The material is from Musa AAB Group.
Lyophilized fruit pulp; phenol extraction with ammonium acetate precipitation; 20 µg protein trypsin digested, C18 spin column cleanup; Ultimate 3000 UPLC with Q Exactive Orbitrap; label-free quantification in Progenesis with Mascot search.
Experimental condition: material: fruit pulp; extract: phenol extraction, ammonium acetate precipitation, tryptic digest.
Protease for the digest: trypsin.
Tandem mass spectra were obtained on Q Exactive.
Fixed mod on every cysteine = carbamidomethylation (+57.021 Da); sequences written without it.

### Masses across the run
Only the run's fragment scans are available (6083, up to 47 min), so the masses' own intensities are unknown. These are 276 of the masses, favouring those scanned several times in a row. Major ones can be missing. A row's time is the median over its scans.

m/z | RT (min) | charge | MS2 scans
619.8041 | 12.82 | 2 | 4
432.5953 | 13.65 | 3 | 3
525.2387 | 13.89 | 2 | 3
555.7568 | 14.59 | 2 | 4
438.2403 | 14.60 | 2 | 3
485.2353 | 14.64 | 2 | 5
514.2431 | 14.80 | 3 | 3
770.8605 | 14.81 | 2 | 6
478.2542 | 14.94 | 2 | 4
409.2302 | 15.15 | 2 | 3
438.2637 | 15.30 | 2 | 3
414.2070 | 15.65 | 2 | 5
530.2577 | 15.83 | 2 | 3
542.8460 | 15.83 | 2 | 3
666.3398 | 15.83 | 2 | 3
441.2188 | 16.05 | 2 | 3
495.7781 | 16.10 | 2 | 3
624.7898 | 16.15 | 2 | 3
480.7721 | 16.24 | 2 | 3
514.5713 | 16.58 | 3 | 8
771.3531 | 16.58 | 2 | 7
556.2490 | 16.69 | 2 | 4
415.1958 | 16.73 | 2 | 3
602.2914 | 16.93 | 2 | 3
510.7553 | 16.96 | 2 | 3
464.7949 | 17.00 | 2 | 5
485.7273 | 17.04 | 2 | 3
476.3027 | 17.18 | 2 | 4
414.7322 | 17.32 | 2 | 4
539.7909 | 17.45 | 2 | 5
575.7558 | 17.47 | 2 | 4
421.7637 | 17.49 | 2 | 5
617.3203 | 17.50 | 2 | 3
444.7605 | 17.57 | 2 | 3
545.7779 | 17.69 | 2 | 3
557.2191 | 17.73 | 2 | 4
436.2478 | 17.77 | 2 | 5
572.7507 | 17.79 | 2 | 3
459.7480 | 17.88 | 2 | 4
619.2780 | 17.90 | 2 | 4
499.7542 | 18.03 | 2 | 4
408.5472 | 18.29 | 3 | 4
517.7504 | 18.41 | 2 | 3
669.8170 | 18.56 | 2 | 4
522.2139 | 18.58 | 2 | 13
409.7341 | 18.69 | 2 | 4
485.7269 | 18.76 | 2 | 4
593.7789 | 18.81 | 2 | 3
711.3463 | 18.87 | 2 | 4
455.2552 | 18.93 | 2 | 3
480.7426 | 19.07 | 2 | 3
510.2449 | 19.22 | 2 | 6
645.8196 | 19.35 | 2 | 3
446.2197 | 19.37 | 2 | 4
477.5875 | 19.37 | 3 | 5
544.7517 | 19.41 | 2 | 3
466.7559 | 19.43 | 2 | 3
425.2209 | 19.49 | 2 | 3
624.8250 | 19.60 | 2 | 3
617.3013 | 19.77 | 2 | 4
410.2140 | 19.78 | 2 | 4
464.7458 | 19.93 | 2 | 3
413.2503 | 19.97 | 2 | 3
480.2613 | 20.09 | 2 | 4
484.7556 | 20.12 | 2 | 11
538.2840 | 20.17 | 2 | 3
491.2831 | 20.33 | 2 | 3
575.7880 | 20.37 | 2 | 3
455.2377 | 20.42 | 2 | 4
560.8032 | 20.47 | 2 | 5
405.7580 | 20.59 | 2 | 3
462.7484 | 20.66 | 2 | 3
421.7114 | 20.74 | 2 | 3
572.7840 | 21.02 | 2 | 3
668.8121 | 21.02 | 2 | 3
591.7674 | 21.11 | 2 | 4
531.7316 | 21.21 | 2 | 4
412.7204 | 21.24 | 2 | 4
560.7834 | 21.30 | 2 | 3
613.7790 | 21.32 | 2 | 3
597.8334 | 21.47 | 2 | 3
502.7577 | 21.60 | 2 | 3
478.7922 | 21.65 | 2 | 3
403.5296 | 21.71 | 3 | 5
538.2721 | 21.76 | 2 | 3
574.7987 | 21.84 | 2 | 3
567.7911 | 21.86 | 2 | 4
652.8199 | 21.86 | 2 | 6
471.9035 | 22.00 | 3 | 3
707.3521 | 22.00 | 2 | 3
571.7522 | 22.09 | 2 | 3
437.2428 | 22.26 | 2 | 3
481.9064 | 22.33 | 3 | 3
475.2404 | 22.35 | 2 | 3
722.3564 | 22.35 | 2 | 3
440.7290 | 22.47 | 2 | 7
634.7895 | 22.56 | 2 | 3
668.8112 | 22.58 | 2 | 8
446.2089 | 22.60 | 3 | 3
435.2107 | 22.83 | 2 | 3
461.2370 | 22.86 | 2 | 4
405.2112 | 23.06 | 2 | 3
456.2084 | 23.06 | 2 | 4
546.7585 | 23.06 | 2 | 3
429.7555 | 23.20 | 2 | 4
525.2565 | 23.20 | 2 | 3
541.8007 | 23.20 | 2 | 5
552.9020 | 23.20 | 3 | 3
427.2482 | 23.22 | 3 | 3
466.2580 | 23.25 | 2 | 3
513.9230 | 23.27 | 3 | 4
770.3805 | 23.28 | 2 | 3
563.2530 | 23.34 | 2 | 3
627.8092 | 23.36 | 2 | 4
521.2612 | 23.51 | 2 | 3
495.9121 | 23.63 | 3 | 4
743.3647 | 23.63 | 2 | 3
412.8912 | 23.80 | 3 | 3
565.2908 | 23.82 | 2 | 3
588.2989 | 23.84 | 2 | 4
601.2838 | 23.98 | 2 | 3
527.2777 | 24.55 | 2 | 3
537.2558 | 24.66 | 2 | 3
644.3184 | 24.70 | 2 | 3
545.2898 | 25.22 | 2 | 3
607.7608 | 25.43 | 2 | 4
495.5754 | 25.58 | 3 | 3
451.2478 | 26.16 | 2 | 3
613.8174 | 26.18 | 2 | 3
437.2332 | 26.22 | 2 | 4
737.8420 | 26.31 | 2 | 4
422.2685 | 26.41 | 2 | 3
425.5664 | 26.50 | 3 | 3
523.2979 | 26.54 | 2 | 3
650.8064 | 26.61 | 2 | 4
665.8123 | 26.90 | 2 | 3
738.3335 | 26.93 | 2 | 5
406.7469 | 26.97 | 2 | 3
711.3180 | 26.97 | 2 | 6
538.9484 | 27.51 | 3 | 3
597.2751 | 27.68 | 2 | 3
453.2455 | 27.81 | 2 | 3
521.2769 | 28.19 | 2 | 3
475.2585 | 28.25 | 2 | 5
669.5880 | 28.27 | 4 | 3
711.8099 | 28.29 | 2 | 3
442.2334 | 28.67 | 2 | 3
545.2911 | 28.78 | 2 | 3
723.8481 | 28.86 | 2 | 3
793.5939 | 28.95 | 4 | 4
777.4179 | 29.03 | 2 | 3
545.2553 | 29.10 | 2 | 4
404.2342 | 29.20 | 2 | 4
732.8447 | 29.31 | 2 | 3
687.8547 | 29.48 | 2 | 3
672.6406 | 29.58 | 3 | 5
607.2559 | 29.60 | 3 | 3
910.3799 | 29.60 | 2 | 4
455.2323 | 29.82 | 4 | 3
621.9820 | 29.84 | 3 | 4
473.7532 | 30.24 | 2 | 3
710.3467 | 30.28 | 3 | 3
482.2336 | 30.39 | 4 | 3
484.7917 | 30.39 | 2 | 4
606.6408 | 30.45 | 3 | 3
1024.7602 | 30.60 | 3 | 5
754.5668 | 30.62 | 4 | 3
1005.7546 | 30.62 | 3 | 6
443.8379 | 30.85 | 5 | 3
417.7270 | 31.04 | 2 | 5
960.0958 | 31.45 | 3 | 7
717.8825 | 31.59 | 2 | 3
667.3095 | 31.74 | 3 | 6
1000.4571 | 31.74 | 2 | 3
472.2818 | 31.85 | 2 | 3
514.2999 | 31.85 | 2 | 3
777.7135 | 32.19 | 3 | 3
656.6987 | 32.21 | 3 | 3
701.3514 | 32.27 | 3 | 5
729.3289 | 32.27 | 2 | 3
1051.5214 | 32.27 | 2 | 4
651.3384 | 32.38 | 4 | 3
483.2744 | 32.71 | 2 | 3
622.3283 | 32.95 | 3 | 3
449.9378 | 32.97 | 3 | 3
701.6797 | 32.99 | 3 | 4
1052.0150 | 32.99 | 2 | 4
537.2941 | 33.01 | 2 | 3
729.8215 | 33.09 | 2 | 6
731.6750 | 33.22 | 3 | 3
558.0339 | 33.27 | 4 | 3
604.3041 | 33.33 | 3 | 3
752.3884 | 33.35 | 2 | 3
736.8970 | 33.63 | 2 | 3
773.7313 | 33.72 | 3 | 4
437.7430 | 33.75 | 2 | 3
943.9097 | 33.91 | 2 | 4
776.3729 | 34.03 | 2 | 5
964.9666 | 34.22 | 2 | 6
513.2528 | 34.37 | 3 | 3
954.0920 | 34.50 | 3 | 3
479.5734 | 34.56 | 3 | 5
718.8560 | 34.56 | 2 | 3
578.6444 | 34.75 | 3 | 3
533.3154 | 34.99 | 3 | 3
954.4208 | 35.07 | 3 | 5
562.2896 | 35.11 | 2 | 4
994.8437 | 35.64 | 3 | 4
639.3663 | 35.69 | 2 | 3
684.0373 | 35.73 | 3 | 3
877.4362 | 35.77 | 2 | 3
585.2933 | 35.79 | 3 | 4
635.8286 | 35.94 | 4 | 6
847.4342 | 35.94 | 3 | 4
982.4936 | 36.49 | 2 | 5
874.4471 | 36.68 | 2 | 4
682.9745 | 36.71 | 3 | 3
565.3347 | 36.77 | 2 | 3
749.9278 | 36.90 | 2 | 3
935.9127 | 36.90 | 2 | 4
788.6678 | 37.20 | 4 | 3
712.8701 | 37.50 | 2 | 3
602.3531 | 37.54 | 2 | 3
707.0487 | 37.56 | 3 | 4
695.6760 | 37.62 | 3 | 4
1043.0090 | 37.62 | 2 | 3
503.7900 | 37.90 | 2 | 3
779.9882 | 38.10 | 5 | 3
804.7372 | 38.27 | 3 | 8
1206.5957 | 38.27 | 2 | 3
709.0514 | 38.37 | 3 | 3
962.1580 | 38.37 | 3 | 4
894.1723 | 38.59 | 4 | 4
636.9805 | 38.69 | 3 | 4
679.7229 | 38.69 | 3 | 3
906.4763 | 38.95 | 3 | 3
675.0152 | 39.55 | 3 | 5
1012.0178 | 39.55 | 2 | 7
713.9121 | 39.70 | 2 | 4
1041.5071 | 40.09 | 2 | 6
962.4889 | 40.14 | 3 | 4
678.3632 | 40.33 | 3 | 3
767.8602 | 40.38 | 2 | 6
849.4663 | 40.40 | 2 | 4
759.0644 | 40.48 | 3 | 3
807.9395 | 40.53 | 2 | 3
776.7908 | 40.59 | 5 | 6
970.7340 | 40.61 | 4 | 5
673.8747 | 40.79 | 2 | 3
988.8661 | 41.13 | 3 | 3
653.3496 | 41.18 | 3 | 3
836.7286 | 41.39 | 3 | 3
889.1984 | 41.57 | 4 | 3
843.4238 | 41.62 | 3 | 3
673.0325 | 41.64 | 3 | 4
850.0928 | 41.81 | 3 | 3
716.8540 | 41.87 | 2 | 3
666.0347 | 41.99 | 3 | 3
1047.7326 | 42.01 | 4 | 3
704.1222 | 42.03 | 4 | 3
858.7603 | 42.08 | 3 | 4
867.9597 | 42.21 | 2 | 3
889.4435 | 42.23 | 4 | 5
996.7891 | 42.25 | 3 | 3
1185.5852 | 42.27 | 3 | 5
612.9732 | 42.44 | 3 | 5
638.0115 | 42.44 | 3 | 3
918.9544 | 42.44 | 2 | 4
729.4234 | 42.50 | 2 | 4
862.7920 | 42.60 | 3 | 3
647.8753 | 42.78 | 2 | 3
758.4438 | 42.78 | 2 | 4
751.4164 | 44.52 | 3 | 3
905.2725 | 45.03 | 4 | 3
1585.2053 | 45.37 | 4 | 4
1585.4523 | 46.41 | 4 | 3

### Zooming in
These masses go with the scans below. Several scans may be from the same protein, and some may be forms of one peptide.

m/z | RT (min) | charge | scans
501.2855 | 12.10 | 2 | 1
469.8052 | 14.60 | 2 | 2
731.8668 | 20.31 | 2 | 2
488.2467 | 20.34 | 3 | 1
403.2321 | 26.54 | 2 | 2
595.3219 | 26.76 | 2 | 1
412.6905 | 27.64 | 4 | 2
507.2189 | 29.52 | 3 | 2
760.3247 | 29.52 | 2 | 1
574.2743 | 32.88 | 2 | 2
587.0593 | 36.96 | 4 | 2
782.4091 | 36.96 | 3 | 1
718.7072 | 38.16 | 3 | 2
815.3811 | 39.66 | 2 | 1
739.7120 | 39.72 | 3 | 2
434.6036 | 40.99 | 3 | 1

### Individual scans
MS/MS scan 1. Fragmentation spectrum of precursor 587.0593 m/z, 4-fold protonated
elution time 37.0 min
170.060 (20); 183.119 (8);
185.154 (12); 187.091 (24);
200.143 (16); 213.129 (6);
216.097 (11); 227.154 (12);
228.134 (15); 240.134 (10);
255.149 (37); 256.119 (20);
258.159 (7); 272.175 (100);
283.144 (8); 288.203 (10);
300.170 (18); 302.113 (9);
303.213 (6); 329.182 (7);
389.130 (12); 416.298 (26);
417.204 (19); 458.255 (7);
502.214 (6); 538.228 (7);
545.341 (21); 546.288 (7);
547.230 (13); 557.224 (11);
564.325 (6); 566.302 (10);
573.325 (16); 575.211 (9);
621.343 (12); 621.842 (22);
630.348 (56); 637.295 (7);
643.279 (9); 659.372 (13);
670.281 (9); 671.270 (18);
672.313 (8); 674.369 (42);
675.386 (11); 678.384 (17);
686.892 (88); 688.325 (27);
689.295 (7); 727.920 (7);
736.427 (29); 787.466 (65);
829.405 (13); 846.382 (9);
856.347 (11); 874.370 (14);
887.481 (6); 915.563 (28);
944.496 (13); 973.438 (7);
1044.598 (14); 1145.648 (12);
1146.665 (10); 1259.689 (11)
Marked peaks:
y2 +RK 303.213
y3 +L 416.298
y4 +E 545.341
y6 +LE 787.466
y7 +K 915.563
y8 +E 1044.598
y9 +T 1145.648
y9^2 573.325
y10 +N 1259.689
y10^2 630.348
y11^2 +L 686.892
y12^2 +V 736.427
y15^2 +DDW 944.496
b2 +WI 300.170
b7 874.370
b8 +V 973.438
y3-NH3^2 200.143
y5-NH3^2 329.182
y9-H2O^2 564.325
y10-H2O^2 621.343
y10-NH3^2 621.842
y11-NH3^2 678.384
y12-NH3^2 727.920
b6-H2O 670.281
a2 272.175
a7 846.382
int NT 216.097
int LN 228.134
int DW 302.113
int GTDD 389.130
Rank 1: WIGTDDWVLNTEKLEELRK 0.99
From: Alpha-1,4 glucan phosphorylase (GSMUA_145150.1, A0A804IYT3, Musa acuminata)

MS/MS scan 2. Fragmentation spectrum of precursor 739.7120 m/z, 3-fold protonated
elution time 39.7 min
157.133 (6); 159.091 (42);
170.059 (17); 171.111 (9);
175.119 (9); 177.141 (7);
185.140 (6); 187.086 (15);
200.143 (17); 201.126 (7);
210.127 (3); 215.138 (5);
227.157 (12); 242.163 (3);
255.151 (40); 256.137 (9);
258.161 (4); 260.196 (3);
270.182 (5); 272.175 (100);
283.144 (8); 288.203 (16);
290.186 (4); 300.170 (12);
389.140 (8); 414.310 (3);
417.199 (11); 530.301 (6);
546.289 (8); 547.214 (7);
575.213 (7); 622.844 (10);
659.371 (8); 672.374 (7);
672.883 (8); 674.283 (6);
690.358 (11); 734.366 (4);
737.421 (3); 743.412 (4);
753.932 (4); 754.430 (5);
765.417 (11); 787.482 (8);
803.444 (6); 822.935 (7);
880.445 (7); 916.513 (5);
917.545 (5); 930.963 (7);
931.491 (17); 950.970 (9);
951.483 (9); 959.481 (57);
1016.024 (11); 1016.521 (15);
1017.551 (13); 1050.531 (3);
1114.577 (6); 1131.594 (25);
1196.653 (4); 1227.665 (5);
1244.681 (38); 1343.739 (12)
Against scan 1, the neutral mass is about 128.09 Da lighter. Recurring here: scan 1's b2. Moved by the same mass: that scan's y2 to 175.119 (y1 here), y3 to 288.203 (y2 here), y6 to 659.371 (y5 here), y8 to 916.513 (y7 here), y9 to 1017.551 (y8 here).
Marked peaks:
y1 +R 175.119
y2 +L 288.203
y4 +EE 546.289
y5 +L 659.371
y7 +EK 916.513
y8 +T 1017.551
y9 +N 1131.594
y10 +L 1244.681
y10^2 622.844
y11 +V 1343.739
y11^2 672.374
y12^2 +W 765.417
y13^2 +D 822.935
y14^2 +D 880.445
y15^2 +T 930.963
y16^2 +G 959.481
y17^2 +I 1016.024
b2 +WI 300.170
y9-NH3 1114.577
y10-NH3 1227.665
y16-NH3^2 950.970
a2 272.175
int IG 171.111
Imm-W 159.091
y17^2 isotope 1016.521
Rank 1: WIGTDDWVLNTEKLEELR 0.99
From: Alpha-1,4 glucan phosphorylase (GSMUA_145150.1, A0A804IYT3, Musa acuminata)

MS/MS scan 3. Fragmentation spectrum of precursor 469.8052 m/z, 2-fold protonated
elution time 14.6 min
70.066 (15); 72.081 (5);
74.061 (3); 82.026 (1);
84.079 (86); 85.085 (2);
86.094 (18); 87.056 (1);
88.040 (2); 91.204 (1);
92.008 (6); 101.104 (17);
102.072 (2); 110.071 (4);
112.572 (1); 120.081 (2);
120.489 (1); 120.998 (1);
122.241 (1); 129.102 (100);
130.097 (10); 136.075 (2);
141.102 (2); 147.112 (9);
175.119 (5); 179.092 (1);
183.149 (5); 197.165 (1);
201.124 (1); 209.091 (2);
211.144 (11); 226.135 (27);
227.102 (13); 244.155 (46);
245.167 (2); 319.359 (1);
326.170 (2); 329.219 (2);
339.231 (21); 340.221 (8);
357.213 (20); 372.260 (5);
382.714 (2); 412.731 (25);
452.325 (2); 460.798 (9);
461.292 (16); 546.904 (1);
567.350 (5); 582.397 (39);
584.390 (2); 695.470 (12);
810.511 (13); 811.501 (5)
Marked peaks:
y1 +K 147.112
y3 +KP 372.260
y5 +PI 582.397
y7 +DI 810.511
b3 +KDI 357.213
b5 +PI 567.350
y1-H2O 129.102
b2-NH3 227.102
a3 329.219
prec-H2O^2 460.798
prec-NH3^2 461.292
int DIP 326.170
int IPIK 452.325
Imm-P 70.066
Imm-L/I 86.094
Imm-D 88.040
Rank 1: KDIPIKPK 0.98
From: Alpha-1,4 glucan phosphorylase (GSMUA_145150.1, A0A804IYT3, Musa acuminata)

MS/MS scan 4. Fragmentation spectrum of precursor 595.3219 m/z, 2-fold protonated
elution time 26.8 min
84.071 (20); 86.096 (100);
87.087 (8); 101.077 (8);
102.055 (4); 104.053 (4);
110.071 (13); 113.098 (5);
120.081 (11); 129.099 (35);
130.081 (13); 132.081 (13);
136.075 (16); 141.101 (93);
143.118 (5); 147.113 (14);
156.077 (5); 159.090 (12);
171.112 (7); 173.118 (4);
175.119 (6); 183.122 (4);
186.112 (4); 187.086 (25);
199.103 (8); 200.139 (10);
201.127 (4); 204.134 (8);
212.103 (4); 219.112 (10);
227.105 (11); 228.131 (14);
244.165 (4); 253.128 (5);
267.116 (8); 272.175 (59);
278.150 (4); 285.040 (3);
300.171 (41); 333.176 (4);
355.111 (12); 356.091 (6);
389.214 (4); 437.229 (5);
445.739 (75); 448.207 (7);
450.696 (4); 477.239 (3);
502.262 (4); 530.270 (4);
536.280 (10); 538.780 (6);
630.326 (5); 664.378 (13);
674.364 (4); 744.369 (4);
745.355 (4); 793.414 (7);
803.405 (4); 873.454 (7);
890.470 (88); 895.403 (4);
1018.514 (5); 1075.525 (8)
Marked peaks:
y1 +K 147.113
y3 +QN 389.214
y4 +F 536.280
y5 +K 664.378
y6 +E 793.414
y7 +P 890.470
y7^2 445.739
y8^2 +W 538.780
b2 +LW 300.171
y7-NH3^2 437.229
y8-NH3^2 530.270
a2 272.175
int PEKF 502.262
int PEKFQ 630.326
int PEKFQN 744.369
Imm-L/I 86.096
Imm-E 102.055
Imm-F 120.081
Imm-W 159.090
Rank 1: LWPEKFQNK 0.99
From: Alpha-1,4 glucan phosphorylase (GSMUA_145150.1, A0A804IYT3, Musa acuminata)

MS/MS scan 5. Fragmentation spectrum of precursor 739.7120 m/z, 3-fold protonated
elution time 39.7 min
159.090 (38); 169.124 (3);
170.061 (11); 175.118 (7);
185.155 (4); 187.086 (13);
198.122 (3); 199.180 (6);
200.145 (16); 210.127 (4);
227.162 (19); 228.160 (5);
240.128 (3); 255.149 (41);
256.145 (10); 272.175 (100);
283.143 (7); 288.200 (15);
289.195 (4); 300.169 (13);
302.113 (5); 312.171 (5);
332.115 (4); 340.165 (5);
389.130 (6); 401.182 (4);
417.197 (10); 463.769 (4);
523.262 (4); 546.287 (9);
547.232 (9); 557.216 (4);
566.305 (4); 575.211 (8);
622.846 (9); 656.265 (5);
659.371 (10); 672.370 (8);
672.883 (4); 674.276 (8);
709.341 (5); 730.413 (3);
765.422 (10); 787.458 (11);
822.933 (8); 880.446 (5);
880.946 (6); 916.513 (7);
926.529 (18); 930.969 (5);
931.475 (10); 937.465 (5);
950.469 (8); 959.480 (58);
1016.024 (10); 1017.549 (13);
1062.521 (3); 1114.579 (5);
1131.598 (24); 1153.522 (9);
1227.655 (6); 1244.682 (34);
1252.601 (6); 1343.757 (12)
The same precursor as scan 2 and at about the same time. Shared peaks include that scan's y11, y11^2, y12^2, y13^2, y14^2, y15^2, y16^2 and y17^2.
Marked peaks:
y1 +R 175.118
y2 +L 288.200
y4 +EE 546.287
y5 +L 659.371
y6 +K 787.458
y7 +E 916.513
y8 +T 1017.549
y9 +N 1131.598
y9^2 566.305
y10 +L 1244.682
y10^2 622.846
y11 +V 1343.757
y11^2 672.370
y12^2 +W 765.422
y13^2 +D 822.933
y14^2 +D 880.446
y15^2 +T 930.969
y16^2 +G 959.480
y17^2 +I 1016.024
b2 +WI 300.169
y9-NH3 1114.579
y10-NH3 1227.655
y16-H2O^2 950.469
a2 272.175
int DW 302.113
int GTDD 389.130
int DWV 401.182
Imm-W 159.090
y14^2 isotope 880.946
y15^2 isotope 931.475
Rank 1: WIGTDDWVLNTEKLEELR 0.99
From: Alpha-1,4 glucan phosphorylase (GSMUA_145150.1, A0A804IYT3, Musa acuminata)

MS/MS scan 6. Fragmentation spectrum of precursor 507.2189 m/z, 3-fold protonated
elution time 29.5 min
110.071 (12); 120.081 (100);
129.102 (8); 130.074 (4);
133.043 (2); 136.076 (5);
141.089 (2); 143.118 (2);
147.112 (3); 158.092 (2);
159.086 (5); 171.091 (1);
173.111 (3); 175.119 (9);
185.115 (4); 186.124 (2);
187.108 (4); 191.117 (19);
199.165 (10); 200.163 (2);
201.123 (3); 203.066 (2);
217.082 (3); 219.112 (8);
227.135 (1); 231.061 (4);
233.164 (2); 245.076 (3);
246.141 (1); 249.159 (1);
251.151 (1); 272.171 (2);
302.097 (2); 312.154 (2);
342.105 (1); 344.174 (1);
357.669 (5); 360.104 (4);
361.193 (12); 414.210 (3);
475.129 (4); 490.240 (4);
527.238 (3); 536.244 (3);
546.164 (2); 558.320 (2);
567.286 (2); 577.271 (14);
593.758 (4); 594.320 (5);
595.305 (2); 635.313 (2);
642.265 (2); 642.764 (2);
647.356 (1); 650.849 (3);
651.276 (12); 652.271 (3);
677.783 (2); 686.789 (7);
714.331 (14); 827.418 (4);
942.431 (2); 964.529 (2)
Marked peaks:
y1 +R 175.119
y2 +W 361.193
y3 +E 490.240
y4 +S 577.271
y5 +H 714.331
y5^2 357.669
y6 +L 827.418
y6^2 414.210
y7 +D 942.431
y8^2 +E 536.244
y9^2 +D 593.758
y10^2 +D 651.276
y11^2 +A 686.789
b2 +FA 219.112
y1-NH3 158.092
y2-NH3 344.174
y8-H2O^2 527.238
y10-H2O^2 642.265
y10-NH3^2 642.764
y11-H2O^2 677.783
a2 191.117
int DD-CO 203.066
int SE 217.082
int DD 231.061
int DE 245.076
int LH 251.151
int ADD 302.097
int DDE 360.104
int DDED 475.129
Imm-H 110.071
Imm-F 120.081
Rank 1: FADDEDLHSEWR 0.99
From: Alpha-1,4 glucan phosphorylase (GSMUA_145150.1, A0A804IYT3, Musa acuminata)

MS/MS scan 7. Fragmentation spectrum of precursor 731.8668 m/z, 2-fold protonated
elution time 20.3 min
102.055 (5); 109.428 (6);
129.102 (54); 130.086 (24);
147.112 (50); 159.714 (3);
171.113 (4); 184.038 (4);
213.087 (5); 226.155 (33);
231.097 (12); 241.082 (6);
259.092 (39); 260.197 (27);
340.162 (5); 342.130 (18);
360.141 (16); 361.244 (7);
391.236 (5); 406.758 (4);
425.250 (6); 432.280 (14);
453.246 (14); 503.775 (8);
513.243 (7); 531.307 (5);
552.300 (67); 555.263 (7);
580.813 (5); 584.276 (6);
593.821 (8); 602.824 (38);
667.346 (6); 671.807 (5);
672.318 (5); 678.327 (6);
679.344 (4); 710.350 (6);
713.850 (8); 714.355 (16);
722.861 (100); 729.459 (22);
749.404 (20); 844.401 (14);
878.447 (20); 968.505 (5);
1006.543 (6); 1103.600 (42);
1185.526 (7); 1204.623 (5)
Marked peaks:
y1 +K 147.112
y2 +L 260.197
y3 +T 361.244
y4 +A 432.280
y7 +TSE 749.404
y8 +E 878.447
y9 +K 1006.543
y9^2 503.775
y10 +P 1103.600
y10^2 552.300
y11^2 +T 602.824
y12^2 +E 667.346
b2 +EE 259.092
b3 +T 360.141
y1-H2O 129.102
y1-NH3 130.086
y11-H2O^2 593.821
b2-H2O 241.082
b3-H2O 342.130
b11-H2O 1185.526
a1 102.055
a2 231.097
prec-H2O^2 722.861
int PK 226.155
int PKETSE 672.318
Rank 1: EETPKETSEATLK 0.99
From: Alpha-1,4 glucan phosphorylase (GSMUA_145150.1, A0A804IYT3, Musa acuminata)

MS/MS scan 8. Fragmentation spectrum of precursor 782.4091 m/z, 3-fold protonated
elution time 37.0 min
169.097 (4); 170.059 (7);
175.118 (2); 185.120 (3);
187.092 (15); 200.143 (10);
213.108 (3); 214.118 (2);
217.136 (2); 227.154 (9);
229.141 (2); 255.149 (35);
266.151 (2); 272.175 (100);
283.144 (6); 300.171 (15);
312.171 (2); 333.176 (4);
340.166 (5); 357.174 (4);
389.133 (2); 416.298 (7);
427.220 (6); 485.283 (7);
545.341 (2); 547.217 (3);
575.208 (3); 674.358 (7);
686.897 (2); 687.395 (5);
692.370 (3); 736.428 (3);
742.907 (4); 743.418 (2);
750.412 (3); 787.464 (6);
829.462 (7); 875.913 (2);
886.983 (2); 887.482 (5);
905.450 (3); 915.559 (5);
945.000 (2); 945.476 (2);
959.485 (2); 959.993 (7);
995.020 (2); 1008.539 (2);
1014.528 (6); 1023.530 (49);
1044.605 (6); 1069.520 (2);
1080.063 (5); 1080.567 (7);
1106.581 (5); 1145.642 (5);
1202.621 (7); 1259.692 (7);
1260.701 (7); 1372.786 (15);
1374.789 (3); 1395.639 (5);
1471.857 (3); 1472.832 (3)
The same neutral mass as scan 1, at another charge and at about the same time. Recurring here: that scan's y4, y6, y7, y8, y9, y10, y11^2 and y12^2.
Marked peaks:
y3 +LRK 416.298
y4 +E 545.341
y6 +LE 787.464
y7 +K 915.559
y8 +E 1044.605
y9 +T 1145.642
y10 +N 1259.692
y11 +L 1372.786
y11^2 686.897
y12 +V 1471.857
y12^2 736.428
y13^2 +W 829.462
y14^2 +D 886.983
y16^2 +TD 995.020
y17^2 +G 1023.530
y18^2 +I 1080.063
b2 +WI 300.171
y3-NH3^2 200.143
y17-H2O^2 1014.528
a2 272.175
int GTDD 389.133
y18^2 isotope 1080.567
y10 isotope 1260.701
Rank 1: WIGTDDWVLNTEKLEELRK 0.99
From: Alpha-1,4 glucan phosphorylase (GSMUA_145150.1, A0A804IYT3, Musa acuminata)
Likely interfering peptide: AAAFPSLSFADPNVR, charge 2, m/z 781.90; its peaks: y1 175.118, b3 214.118, y4 485.283, y8 905.450, y11 1202.621

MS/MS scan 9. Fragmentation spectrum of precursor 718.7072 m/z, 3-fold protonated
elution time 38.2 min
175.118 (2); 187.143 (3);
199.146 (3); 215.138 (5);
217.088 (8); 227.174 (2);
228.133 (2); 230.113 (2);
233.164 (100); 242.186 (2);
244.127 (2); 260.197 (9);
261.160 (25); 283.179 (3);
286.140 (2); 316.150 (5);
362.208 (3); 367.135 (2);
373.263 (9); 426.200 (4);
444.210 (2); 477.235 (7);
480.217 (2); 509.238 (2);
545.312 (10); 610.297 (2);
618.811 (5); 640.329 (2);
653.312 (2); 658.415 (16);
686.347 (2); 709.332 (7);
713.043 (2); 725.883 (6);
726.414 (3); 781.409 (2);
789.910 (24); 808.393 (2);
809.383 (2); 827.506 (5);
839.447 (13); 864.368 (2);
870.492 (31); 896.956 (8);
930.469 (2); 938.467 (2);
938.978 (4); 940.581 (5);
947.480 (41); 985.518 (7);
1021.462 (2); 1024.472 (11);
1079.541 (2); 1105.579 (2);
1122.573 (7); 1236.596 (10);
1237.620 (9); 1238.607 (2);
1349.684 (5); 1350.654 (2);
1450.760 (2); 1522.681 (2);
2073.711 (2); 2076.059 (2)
Marked peaks:
y2 +LK 260.197
y3^2 +L 187.143
y6 +IGD 658.415
y8 +PD 870.492
y9 +D 985.518
y10 +H 1122.573
y11^2 +N 618.811
y12 +I 1349.684
y13 +T 1450.760
y13^2 725.883
y15^2 +GA 789.910
y16^2 +V 839.447
y17^2 +D 896.956
y18^2 +T 947.480
b2 +FI 261.160
b3 +T 362.208
b4 +D 477.235
y2-H2O 242.186
y11-NH3^2 610.297
y15-NH3^2 781.409
y18-H2O^2 938.467
y18-NH3^2 938.978
b7-H2O 686.347
a2 233.164
prec-NH3^3 713.043
int IT 215.138
int LL 227.174
int IN 228.133
int GAT 230.113
int DIG 286.140
int TDV 316.150
int NHD 367.135
int INHD 480.217
Rank 1: FITDVGATINHDPDIGDLLK 0.99
From: Alpha-1,4 glucan phosphorylase (GSMUA_145150.1, A0A804IYT3, Musa acuminata)

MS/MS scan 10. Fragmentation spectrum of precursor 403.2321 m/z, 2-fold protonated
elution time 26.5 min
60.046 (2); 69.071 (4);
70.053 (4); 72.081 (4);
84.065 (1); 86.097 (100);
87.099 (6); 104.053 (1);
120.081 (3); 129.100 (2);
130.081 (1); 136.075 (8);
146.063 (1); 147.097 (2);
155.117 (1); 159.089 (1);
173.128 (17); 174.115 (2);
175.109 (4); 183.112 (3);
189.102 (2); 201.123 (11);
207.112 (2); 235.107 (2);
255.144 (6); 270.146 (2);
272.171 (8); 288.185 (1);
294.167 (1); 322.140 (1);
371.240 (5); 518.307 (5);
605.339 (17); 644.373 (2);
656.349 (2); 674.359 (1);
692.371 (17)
Marked peaks:
y2 +PR 272.171
y3 +V 371.240
y4 +F 518.307
y5 +S 605.339
y6 +S 692.371
b2 +IS 201.123
y2-NH3 255.144
y5-H2O^2 294.167
y6-H2O 674.359
b2-H2O 183.112
b3-H2O 270.146
a2 173.128
int SF-CO 207.112
int SF 235.107
int SSF 322.140
Imm-V 72.081
Imm-L/I 86.097
Imm-F 120.081
Imm-L/I isotope 87.099
Rank 1: ISSFVPR 0.99
From: Alpha-1,4 glucan phosphorylase (GSMUA_145150.1, A0A804IYT3, Musa acuminata)

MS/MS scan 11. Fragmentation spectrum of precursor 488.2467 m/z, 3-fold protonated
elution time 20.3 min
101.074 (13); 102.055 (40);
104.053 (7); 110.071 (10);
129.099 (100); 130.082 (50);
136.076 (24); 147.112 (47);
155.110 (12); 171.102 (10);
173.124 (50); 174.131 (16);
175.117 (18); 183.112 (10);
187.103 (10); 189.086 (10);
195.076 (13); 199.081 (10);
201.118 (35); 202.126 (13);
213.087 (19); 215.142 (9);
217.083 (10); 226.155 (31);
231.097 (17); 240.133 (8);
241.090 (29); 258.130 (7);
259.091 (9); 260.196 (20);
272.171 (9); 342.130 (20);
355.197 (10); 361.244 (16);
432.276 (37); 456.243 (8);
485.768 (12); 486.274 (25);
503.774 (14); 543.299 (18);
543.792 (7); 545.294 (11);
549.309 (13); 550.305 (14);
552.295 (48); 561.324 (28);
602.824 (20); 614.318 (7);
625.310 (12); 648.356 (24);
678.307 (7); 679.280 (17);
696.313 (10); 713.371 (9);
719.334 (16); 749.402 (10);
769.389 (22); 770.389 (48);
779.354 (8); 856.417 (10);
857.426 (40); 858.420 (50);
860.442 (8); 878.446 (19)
Same neutral mass as scan 7, in a different charge state and at about the same time. The peaks in common include scan 7's y2, y3, y4, y7, y8, y9^2, y10^2 and y11^2.
Marked peaks:
y1 +K 147.112
y2 +L 260.196
y3 +T 361.244
y4 +A 432.276
y5 +E 561.324
y6 +S 648.356
y7 +T 749.402
y8 +E 878.446
y9^2 +K 503.774
y10^2 +P 552.295
y11^2 +T 602.824
b2 +EE 259.091
y8-H2O 860.442
y10-H2O^2 543.299
y10-NH3^2 543.792
b3-H2O 342.130
b6-H2O 696.313
a1 102.055
a2 231.097
int PKE 355.197
int ETPK 456.243
Rank 1: EETPKETSEATLK 0.99
From: Alpha-1,4 glucan phosphorylase (GSMUA_145150.1, A0A804IYT3, Musa acuminata)

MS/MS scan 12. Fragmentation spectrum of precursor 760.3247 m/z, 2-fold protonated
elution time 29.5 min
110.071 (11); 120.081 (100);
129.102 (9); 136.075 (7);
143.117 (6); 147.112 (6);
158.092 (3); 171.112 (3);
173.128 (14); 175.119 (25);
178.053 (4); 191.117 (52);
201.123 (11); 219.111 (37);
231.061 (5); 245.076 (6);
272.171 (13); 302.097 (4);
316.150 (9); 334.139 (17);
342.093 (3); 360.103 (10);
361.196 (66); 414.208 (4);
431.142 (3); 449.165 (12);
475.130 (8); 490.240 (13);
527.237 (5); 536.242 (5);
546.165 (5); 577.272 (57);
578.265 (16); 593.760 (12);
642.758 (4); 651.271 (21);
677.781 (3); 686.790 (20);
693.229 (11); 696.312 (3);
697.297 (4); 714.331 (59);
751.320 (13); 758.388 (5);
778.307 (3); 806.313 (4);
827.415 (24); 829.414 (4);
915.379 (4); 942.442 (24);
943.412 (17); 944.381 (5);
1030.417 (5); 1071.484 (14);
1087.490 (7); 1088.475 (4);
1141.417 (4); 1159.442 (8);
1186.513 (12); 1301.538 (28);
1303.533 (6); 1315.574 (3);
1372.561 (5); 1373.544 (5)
Same neutral mass as scan 6, at another charge and at about the same time. The peaks in common include that scan's y5, y6, y6^2, y7, y8^2, y9^2, y10^2 and y11^2.
Marked peaks:
y1 +R 175.119
y2 +W 361.196
y3 +E 490.240
y4 +S 577.272
y5 +H 714.331
y6 +L 827.415
y6^2 414.208
y7 +D 942.442
y8 +E 1071.484
y8^2 536.242
y9 +D 1186.513
y9^2 593.760
y10 +D 1301.538
y10^2 651.271
y11 +A 1372.561
y11^2 686.790
b2 +FA 219.111
b3 +D 334.139
b4 +D 449.165
b6 +ED 693.229
b7 +L 806.313
b9 +HS 1030.417
b10 +E 1159.442
y1-NH3 158.092
y5-H2O 696.312
y5-NH3 697.297
y8-H2O^2 527.237
y10-NH3^2 642.758
y11-H2O^2 677.781
a2 191.117
prec-H2O^2 751.320
int DD 231.061
int DE 245.076
int ADD 302.097
int DDE-H2O 342.093
int DDE 360.103
int ADDE 431.142
int DDED 475.130
Imm-H 110.071
Imm-F 120.081
Rank 1: FADDEDLHSEWR 0.99
From: Alpha-1,4 glucan phosphorylase (GSMUA_145150.1, A0A804IYT3, Musa acuminata)

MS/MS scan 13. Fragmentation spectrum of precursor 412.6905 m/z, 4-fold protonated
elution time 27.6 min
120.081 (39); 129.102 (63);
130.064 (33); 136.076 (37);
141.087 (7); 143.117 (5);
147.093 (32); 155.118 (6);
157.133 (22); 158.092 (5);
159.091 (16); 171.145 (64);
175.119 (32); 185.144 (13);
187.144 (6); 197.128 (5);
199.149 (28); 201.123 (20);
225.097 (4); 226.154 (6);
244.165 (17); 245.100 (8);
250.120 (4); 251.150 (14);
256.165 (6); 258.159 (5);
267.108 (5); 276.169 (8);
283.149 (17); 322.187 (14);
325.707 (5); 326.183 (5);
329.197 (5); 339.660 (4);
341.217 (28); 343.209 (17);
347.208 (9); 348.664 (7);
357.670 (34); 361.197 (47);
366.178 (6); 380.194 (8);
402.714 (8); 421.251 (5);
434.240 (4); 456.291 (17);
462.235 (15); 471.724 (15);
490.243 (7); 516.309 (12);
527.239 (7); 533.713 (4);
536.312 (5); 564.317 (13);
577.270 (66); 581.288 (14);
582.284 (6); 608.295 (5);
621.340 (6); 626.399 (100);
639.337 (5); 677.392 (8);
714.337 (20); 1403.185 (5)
Compared with scan 6, the neutral mass is about 128.10 Da heavier. Shared peaks include scan 6's y1, y2, y3, y5 and y5^2. Moved by the same mass: scan 6's b2 to 347.208 (b3 here).
Marked peaks:
y1 +R 175.119
y2 +W 361.197
y3 +E 490.243
y5 +HS 714.337
y5^2 357.670
y7^2 +DL 471.724
b2 +KF 276.169
b3 +A 347.208
b4 +D 462.235
b5 +D 577.270
y1-NH3 158.092
y5-H2O^2 348.664
b2-H2O 258.159
b3-H2O 329.197
b9-H2O^2 527.239
a4 434.240
int DLH 366.178
Imm-F 120.081
Imm-W 159.091
Rank 1: KFADDEDLHSEWR 0.99
From: Alpha-1,4 glucan phosphorylase (GSMUA_145150.1, A0A804IYT3, Musa acuminata)

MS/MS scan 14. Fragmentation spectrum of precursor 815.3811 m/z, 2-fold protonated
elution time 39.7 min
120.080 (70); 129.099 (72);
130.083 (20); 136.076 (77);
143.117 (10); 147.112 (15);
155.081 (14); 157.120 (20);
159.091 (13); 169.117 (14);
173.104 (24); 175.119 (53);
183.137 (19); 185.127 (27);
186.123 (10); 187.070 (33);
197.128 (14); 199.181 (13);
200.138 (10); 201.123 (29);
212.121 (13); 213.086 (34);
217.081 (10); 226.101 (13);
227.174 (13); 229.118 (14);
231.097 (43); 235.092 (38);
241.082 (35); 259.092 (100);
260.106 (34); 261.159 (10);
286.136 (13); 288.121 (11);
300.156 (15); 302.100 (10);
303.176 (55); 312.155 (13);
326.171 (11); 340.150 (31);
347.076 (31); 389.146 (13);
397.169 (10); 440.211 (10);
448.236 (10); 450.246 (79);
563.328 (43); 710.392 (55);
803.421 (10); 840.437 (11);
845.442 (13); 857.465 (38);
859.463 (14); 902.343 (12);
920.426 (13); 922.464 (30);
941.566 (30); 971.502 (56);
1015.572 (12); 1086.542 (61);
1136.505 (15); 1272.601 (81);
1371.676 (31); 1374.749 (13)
Marked peaks:
y1 +R 175.119
y3 +GA 303.176
y4 +F 450.246
y5 +L 563.328
y6 +F 710.392
y7 +F 857.465
y8 +N 971.502
y9 +D 1086.542
y11 +GE 1272.601
y12 +V 1371.676
b2 +EE 259.092
y7-NH3 840.437
b2-H2O 241.082
b3-H2O 340.150
b4-H2O 397.169
b8-H2O 902.343
a2 231.097
int GE 187.070
int EV-CO 201.123
int EV 229.118
int FL 261.159
int GED 302.100
Imm-F 120.080
Rank 1: EEVGEDNFFLFGAR 0.99
From: Alpha-1,4 glucan phosphorylase (GSMUA_145150.1, A0A804IYT3, Musa acuminata)

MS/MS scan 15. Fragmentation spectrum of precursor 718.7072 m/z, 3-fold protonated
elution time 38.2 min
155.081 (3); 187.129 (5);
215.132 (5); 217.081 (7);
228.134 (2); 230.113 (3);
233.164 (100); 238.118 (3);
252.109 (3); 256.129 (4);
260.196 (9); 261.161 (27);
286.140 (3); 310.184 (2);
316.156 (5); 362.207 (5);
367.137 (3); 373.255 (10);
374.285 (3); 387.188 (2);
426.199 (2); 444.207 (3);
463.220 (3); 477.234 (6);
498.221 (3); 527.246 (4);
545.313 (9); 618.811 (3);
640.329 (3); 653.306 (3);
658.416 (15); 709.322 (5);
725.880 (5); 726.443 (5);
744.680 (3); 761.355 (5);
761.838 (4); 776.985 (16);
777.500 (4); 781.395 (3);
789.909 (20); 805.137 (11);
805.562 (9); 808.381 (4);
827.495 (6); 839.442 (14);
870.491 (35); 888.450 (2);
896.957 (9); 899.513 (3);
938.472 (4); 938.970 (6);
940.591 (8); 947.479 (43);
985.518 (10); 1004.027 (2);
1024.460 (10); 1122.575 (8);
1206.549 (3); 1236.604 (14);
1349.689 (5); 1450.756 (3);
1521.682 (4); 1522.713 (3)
Same precursor as scan 9 and at about the same time. Shared peaks include scan 9's y10, y11^2, y13, y13^2, y15^2, y16^2, y17^2 and y18^2.
Marked peaks:
y2 +LK 260.196
y6 658.416
y8 +PD 870.491
y9 +D 985.518
y10 +H 1122.575
y11^2 +N 618.811
y13 +TI 1450.756
y13^2 725.880
y15^2 +GA 789.909
y16^2 +V 839.442
y17^2 +D 896.957
y18^2 +T 947.479
y19^2 +I 1004.027
b2 +FI 261.161
b3 +T 362.207
b4 +D 477.234
y15-NH3^2 781.395
y17-NH3^2 888.450
y18-H2O^2 938.472
a2 233.164
int TD 217.081
int IN 228.134
int GAT 230.113
int NH 252.109
int DIG 286.140
int NHD 367.137
int PDIGD 498.221
y18-H2O^2 isotope 938.970
Rank 1: FITDVGATINHDPDIGDLLK 0.99
From: Alpha-1,4 glucan phosphorylase (GSMUA_145150.1, A0A804IYT3, Musa acuminata)

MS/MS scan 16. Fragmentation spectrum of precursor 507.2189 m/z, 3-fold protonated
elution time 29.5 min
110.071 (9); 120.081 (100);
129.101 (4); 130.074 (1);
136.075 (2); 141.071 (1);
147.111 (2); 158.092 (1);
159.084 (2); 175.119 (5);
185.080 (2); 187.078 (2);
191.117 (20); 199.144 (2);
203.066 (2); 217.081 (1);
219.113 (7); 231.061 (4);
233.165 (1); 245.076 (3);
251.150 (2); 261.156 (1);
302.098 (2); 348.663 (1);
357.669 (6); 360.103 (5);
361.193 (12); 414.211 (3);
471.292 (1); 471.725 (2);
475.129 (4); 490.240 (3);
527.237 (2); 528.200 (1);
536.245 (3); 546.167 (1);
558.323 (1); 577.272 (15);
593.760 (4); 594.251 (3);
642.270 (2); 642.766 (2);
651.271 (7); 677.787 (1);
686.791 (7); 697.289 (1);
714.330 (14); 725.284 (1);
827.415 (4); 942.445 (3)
The same precursor as scan 6 and at about the same time. Shared peaks include that scan's y5^2, y6, y6^2, y7, y8^2, y9^2, y10^2 and y11^2.
Marked peaks:
y1 +R 175.119
y3 +EW 490.240
y4 +S 577.272
y5 +H 714.330
y5^2 357.669
y6 +L 827.415
y6^2 414.211
y7 +D 942.445
y7^2 471.725
y8^2 +E 536.245
y9^2 +D 593.760
y10^2 +D 651.271
y11^2 +A 686.791
b2 +FA 219.113
y1-NH3 158.092
y5-H2O^2 348.663
y8-H2O^2 527.237
y10-H2O^2 642.270
y10-NH3^2 642.766
y11-H2O^2 677.787
a2 191.117
int DD-CO 203.066
int SE 217.081
int DD 231.061
int DE 245.076
int LH 251.150
int ADD 302.098
int DDE 360.103
int DDED 475.129
Imm-H 110.071
Imm-F 120.081
Rank 1: FADDEDLHSEWR 0.99
From: Alpha-1,4 glucan phosphorylase (GSMUA_145150.1, A0A804IYT3, Musa acuminata)

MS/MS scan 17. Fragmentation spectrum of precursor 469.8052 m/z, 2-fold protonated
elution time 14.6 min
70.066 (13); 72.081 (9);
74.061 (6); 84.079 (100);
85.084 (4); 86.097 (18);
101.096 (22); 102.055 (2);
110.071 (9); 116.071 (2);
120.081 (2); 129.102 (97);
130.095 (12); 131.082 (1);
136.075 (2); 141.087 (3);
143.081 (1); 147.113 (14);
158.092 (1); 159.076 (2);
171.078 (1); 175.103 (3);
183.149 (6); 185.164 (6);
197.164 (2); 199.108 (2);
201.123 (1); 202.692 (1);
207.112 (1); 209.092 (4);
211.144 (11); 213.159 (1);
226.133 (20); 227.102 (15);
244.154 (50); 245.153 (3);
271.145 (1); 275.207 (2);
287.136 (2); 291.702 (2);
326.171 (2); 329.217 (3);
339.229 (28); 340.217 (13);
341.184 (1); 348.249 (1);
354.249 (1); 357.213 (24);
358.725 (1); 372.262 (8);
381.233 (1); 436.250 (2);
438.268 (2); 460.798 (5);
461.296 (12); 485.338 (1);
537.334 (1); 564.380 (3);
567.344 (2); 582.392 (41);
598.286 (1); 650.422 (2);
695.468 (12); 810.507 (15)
The same precursor as scan 3 and at about the same time. Recurring here: that scan's b3, b5, y1, y3, y5 and y7.
Marked peaks:
y1 +K 147.113
y3 +KP 372.262
y4 +I 485.338
y5 +P 582.392
y5^2 291.702
y6 +I 695.468
y6^2 348.249
y7 +D 810.507
b3 +KDI 357.213
b5 +PI 567.344
y1-H2O 129.102
y3-H2O 354.249
b2-NH3 227.102
b4-H2O 436.250
a3 329.217
prec-H2O^2 460.798
prec-NH3^2 461.296
int DIP 326.171
Imm-P 70.066
Imm-K-NH3 84.079
Imm-L/I 86.097
Rank 1: KDIPIKPK 0.90; or KDIPIPKK 0.10
From: Alpha-1,4 glucan phosphorylase (GSMUA_145150.1, A0A804IYT3, Musa acuminata)

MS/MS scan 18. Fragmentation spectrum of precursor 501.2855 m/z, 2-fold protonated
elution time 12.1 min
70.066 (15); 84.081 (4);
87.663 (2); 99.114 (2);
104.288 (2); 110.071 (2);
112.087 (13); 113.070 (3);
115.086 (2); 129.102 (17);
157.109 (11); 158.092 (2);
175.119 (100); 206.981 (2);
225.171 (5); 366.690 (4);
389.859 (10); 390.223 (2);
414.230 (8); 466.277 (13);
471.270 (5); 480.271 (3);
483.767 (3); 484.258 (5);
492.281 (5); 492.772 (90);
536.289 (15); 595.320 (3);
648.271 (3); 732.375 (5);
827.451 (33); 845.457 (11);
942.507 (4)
Marked peaks:
y1 +R 175.119
y3 +YK 466.277
y4 +E 595.320
y5 +H 732.375
y5^2 366.690
y6 +I 845.457
b4 536.289
b6 +YK 827.451
b6^2 414.230
y1-H2O 157.109
y1-NH3 158.092
b3-NH3 390.223
prec-H2O^2 492.281
prec-NH3^2 492.772
Imm-K-NH3 84.081
Imm-H 110.071
Imm-R-NH3 112.087
Rank 1: RIHEYKR 0.99
From: Alpha-1,4 glucan phosphorylase (GSMUA_145150.1, A0A804IYT3, Musa acuminata)

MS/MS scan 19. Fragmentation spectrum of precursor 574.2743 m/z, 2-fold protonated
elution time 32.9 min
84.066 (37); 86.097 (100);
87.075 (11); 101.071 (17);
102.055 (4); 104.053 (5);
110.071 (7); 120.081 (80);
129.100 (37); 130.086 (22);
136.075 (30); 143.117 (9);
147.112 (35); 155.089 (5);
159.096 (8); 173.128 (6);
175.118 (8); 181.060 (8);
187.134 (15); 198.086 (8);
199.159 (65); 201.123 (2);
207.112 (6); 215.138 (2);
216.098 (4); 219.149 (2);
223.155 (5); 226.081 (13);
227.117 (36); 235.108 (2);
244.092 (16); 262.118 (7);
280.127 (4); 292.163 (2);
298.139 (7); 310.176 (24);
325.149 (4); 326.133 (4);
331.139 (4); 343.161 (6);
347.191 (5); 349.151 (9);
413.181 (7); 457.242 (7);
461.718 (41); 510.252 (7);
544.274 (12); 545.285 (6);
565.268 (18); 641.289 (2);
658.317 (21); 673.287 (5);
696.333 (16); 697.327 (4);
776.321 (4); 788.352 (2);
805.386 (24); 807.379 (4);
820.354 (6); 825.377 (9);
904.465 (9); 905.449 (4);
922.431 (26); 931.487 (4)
Marked peaks:
y1 +K 147.112
y2 +Y 310.176
y3 +F 457.242
y4 +S 544.274
y5 +N 658.317
y6 +F 805.386
y7 +V 904.465
y8^2 +D 510.252
b2 +QD 244.092
b3 +V 343.161
y1-NH3 130.086
y2-H2O 292.163
y5-NH3 641.289
y6-NH3 788.352
b2-H2O 226.081
b3-H2O 325.149
b3-NH3 326.133
b6-H2O 673.287
b7-H2O 820.354
a1 101.071
a2 216.098
prec-H2O^2 565.268
int FNS-H2O 331.139
int FNS 349.151
Imm-F 120.081
Imm-Y 136.075
Rank 1: QDVFNSFYK 0.99
From: Alpha-1,4 glucan phosphorylase (GSMUA_145150.1, A0A804IYT3, Musa acuminata)

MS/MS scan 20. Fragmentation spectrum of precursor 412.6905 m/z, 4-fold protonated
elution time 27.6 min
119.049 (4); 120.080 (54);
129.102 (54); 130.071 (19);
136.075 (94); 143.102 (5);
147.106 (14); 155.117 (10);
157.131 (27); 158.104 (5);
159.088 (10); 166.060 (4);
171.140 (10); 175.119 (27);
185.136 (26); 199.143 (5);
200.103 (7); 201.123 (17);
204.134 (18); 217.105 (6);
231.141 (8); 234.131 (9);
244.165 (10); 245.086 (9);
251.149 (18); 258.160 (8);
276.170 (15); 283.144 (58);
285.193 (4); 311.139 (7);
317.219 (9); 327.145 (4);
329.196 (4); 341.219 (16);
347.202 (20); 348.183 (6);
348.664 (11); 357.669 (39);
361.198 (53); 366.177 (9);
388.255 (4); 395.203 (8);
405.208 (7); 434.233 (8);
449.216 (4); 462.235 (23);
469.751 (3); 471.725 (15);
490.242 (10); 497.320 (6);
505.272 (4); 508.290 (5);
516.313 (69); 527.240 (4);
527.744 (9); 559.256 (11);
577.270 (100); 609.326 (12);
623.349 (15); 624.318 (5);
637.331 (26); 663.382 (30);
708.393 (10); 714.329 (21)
Same precursor as scan 13 and at about the same time. Shared peaks include that scan's b3, b4, y1, y2, y3, y5, y5^2 and y7^2.
Marked peaks:
y1 +R 175.119
y2 +W 361.198
y3 +E 490.242
y5 +HS 714.329
y5^2 357.669
y7^2 +DL 471.725
b2 +KF 276.170
b3 +A 347.202
b4 +D 462.235
y5-H2O^2 348.664
y6-H2O^2 405.208
b2-H2O 258.160
b3-H2O 329.196
b5-H2O 559.256
b9-H2O^2 527.240
int DLH 366.177
Imm-F 120.080
Rank 1: KFADDEDLHSEWR 0.99
From: Alpha-1,4 glucan phosphorylase (GSMUA_145150.1, A0A804IYT3, Musa acuminata)

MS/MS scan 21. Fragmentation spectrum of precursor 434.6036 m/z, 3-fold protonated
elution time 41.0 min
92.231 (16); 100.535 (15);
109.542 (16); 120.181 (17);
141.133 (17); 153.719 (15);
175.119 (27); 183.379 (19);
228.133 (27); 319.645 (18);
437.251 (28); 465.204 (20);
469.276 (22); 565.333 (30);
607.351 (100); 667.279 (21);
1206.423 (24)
Marked peaks:
y1 +R 175.119
y3 +VY 437.251
y5 +GI 607.351
b4 469.276
b5-NH3 565.333
int LN 228.133
Rank 1: QLLNILGIVYR 0.90
From: Alpha-1,4 glucan phosphorylase (GSMUA_145150.1, A0A804IYT3, Musa acuminata)

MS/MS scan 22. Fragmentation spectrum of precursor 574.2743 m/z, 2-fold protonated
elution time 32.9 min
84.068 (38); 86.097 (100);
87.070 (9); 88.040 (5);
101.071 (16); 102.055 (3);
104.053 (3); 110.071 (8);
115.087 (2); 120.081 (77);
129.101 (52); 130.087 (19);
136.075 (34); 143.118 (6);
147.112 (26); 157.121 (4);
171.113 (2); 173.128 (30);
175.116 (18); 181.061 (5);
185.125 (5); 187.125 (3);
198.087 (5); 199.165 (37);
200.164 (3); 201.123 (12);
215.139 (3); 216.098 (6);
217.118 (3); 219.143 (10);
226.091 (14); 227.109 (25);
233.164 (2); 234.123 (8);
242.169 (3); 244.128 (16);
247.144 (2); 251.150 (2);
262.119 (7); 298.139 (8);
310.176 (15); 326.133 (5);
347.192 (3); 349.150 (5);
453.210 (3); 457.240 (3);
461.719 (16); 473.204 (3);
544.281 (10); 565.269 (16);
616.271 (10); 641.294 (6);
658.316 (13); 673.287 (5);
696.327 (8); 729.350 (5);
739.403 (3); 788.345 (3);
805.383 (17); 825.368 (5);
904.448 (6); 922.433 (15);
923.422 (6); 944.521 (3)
Same precursor as scan 19 and at about the same time. Recurring here: that scan's y1, y2, y3, y4, y5, y6 and y7.
Marked peaks:
y1 +K 147.112
y2 +Y 310.176
y3 +F 457.240
y4 +S 544.281
y5 +N 658.316
y6 +F 805.383
y7 +V 904.448
y1-H2O 129.101
y1-NH3 130.087
y5-NH3 641.294
b3-NH3 326.133
b4-NH3 473.204
b6-H2O 673.287
a1 101.071
a2 216.098
prec-H2O^2 565.269
int FNS 349.150
Imm-D 88.040
Imm-F 120.081
Imm-Y 136.075
Rank 1: QDVFNSFYK 0.99
From: Alpha-1,4 glucan phosphorylase (GSMUA_145150.1, A0A804IYT3, Musa acuminata)

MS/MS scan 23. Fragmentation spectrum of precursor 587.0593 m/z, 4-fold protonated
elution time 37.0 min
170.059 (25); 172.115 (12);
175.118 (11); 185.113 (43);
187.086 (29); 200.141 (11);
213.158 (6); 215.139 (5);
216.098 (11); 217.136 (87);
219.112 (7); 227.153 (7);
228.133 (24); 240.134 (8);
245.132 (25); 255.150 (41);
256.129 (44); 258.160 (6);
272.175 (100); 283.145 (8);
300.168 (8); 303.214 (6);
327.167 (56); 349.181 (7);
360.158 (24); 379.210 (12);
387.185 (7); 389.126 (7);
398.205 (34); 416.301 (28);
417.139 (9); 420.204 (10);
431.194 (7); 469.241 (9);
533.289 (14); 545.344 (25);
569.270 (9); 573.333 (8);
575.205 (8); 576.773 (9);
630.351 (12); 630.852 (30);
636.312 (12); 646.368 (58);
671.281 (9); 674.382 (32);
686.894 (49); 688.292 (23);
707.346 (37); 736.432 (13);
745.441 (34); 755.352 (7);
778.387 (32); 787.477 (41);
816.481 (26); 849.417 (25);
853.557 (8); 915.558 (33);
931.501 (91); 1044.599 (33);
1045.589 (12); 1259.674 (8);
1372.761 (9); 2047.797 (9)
Same precursor as scan 1 and at about the same time. The peaks in common include that scan's y6, y7, y8, y9^2, y10, y10^2, y11^2 and y12^2.
Marked peaks:
y2 +RK 303.214
y3 +L 416.301
y4 +E 545.344
y5 +E 674.382
y6 +L 787.477
y7 +K 915.558
y8 +E 1044.599
y9^2 +T 573.333
y10 +N 1259.674
y10^2 630.351
y11 +L 1372.761
y11^2 686.894
y12^2 +V 736.432
b2 +WI 300.168
b6 688.292
y3-NH3^2 200.141
a2 272.175
int IGTD 387.185
int DDW 417.139
Rank 1: WIGTDDWVLNTEKLEELRK 0.99
From: Alpha-1,4 glucan phosphorylase (GSMUA_145150.1, A0A804IYT3, Musa acuminata)

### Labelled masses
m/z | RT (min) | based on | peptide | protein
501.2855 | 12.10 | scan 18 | RIHEYKR | Alpha-1,4 glucan phosphorylase (A0A804IYT3)
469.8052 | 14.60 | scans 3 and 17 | KDIPIKPK | Alpha-1,4 glucan phosphorylase (A0A804IYT3)
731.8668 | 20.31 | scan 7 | EETPKETSEATLK | Alpha-1,4 glucan phosphorylase (A0A804IYT3)
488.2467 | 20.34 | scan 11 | EETPKETSEATLK | Alpha-1,4 glucan phosphorylase (A0A804IYT3)
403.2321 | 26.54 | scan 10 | ISSFVPR | Alpha-1,4 glucan phosphorylase (A0A804IYT3)
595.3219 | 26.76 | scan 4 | LWPEKFQNK | Alpha-1,4 glucan phosphorylase (A0A804IYT3)
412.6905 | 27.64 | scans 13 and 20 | KFADDEDLHSEWR | Alpha-1,4 glucan phosphorylase (A0A804IYT3)
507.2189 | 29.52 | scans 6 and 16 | FADDEDLHSEWR | Alpha-1,4 glucan phosphorylase (A0A804IYT3)
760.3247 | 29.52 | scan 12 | FADDEDLHSEWR | Alpha-1,4 glucan phosphorylase (A0A804IYT3)
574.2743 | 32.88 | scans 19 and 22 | QDVFNSFYK | Alpha-1,4 glucan phosphorylase (A0A804IYT3)
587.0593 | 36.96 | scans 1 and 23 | WIGTDDWVLNTEKLEELRK | Alpha-1,4 glucan phosphorylase (A0A804IYT3)
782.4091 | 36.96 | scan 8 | WIGTDDWVLNTEKLEELRK | Alpha-1,4 glucan phosphorylase (A0A804IYT3)
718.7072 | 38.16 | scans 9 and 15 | FITDVGATINHDPDIGDLLK | Alpha-1,4 glucan phosphorylase (A0A804IYT3)
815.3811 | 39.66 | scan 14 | EEVGEDNFFLFGAR | Alpha-1,4 glucan phosphorylase (A0A804IYT3)
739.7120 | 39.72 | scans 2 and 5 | WIGTDDWVLNTEKLEELR | Alpha-1,4 glucan phosphorylase (A0A804IYT3)
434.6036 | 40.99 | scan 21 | QLLNILGIVYR | Alpha-1,4 glucan phosphorylase (A0A804IYT3)

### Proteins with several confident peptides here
- Scans 1, 2, 3, 4, 5, 6, 7, 8, 9, 10, 11, 12, 13, 14, 15, 16, 17, 18, 19, 20, 21, 22 and 23: 13 peptides of Alpha-1,4 glucan phosphorylase (GSMUA_145150.1, A0A804IYT3, Musa acuminata). These scans cover residues 510-522, 542-549, 624-641, 665-695, 729-746, 759-765, 786-805 and 865-878 of its 998 residues.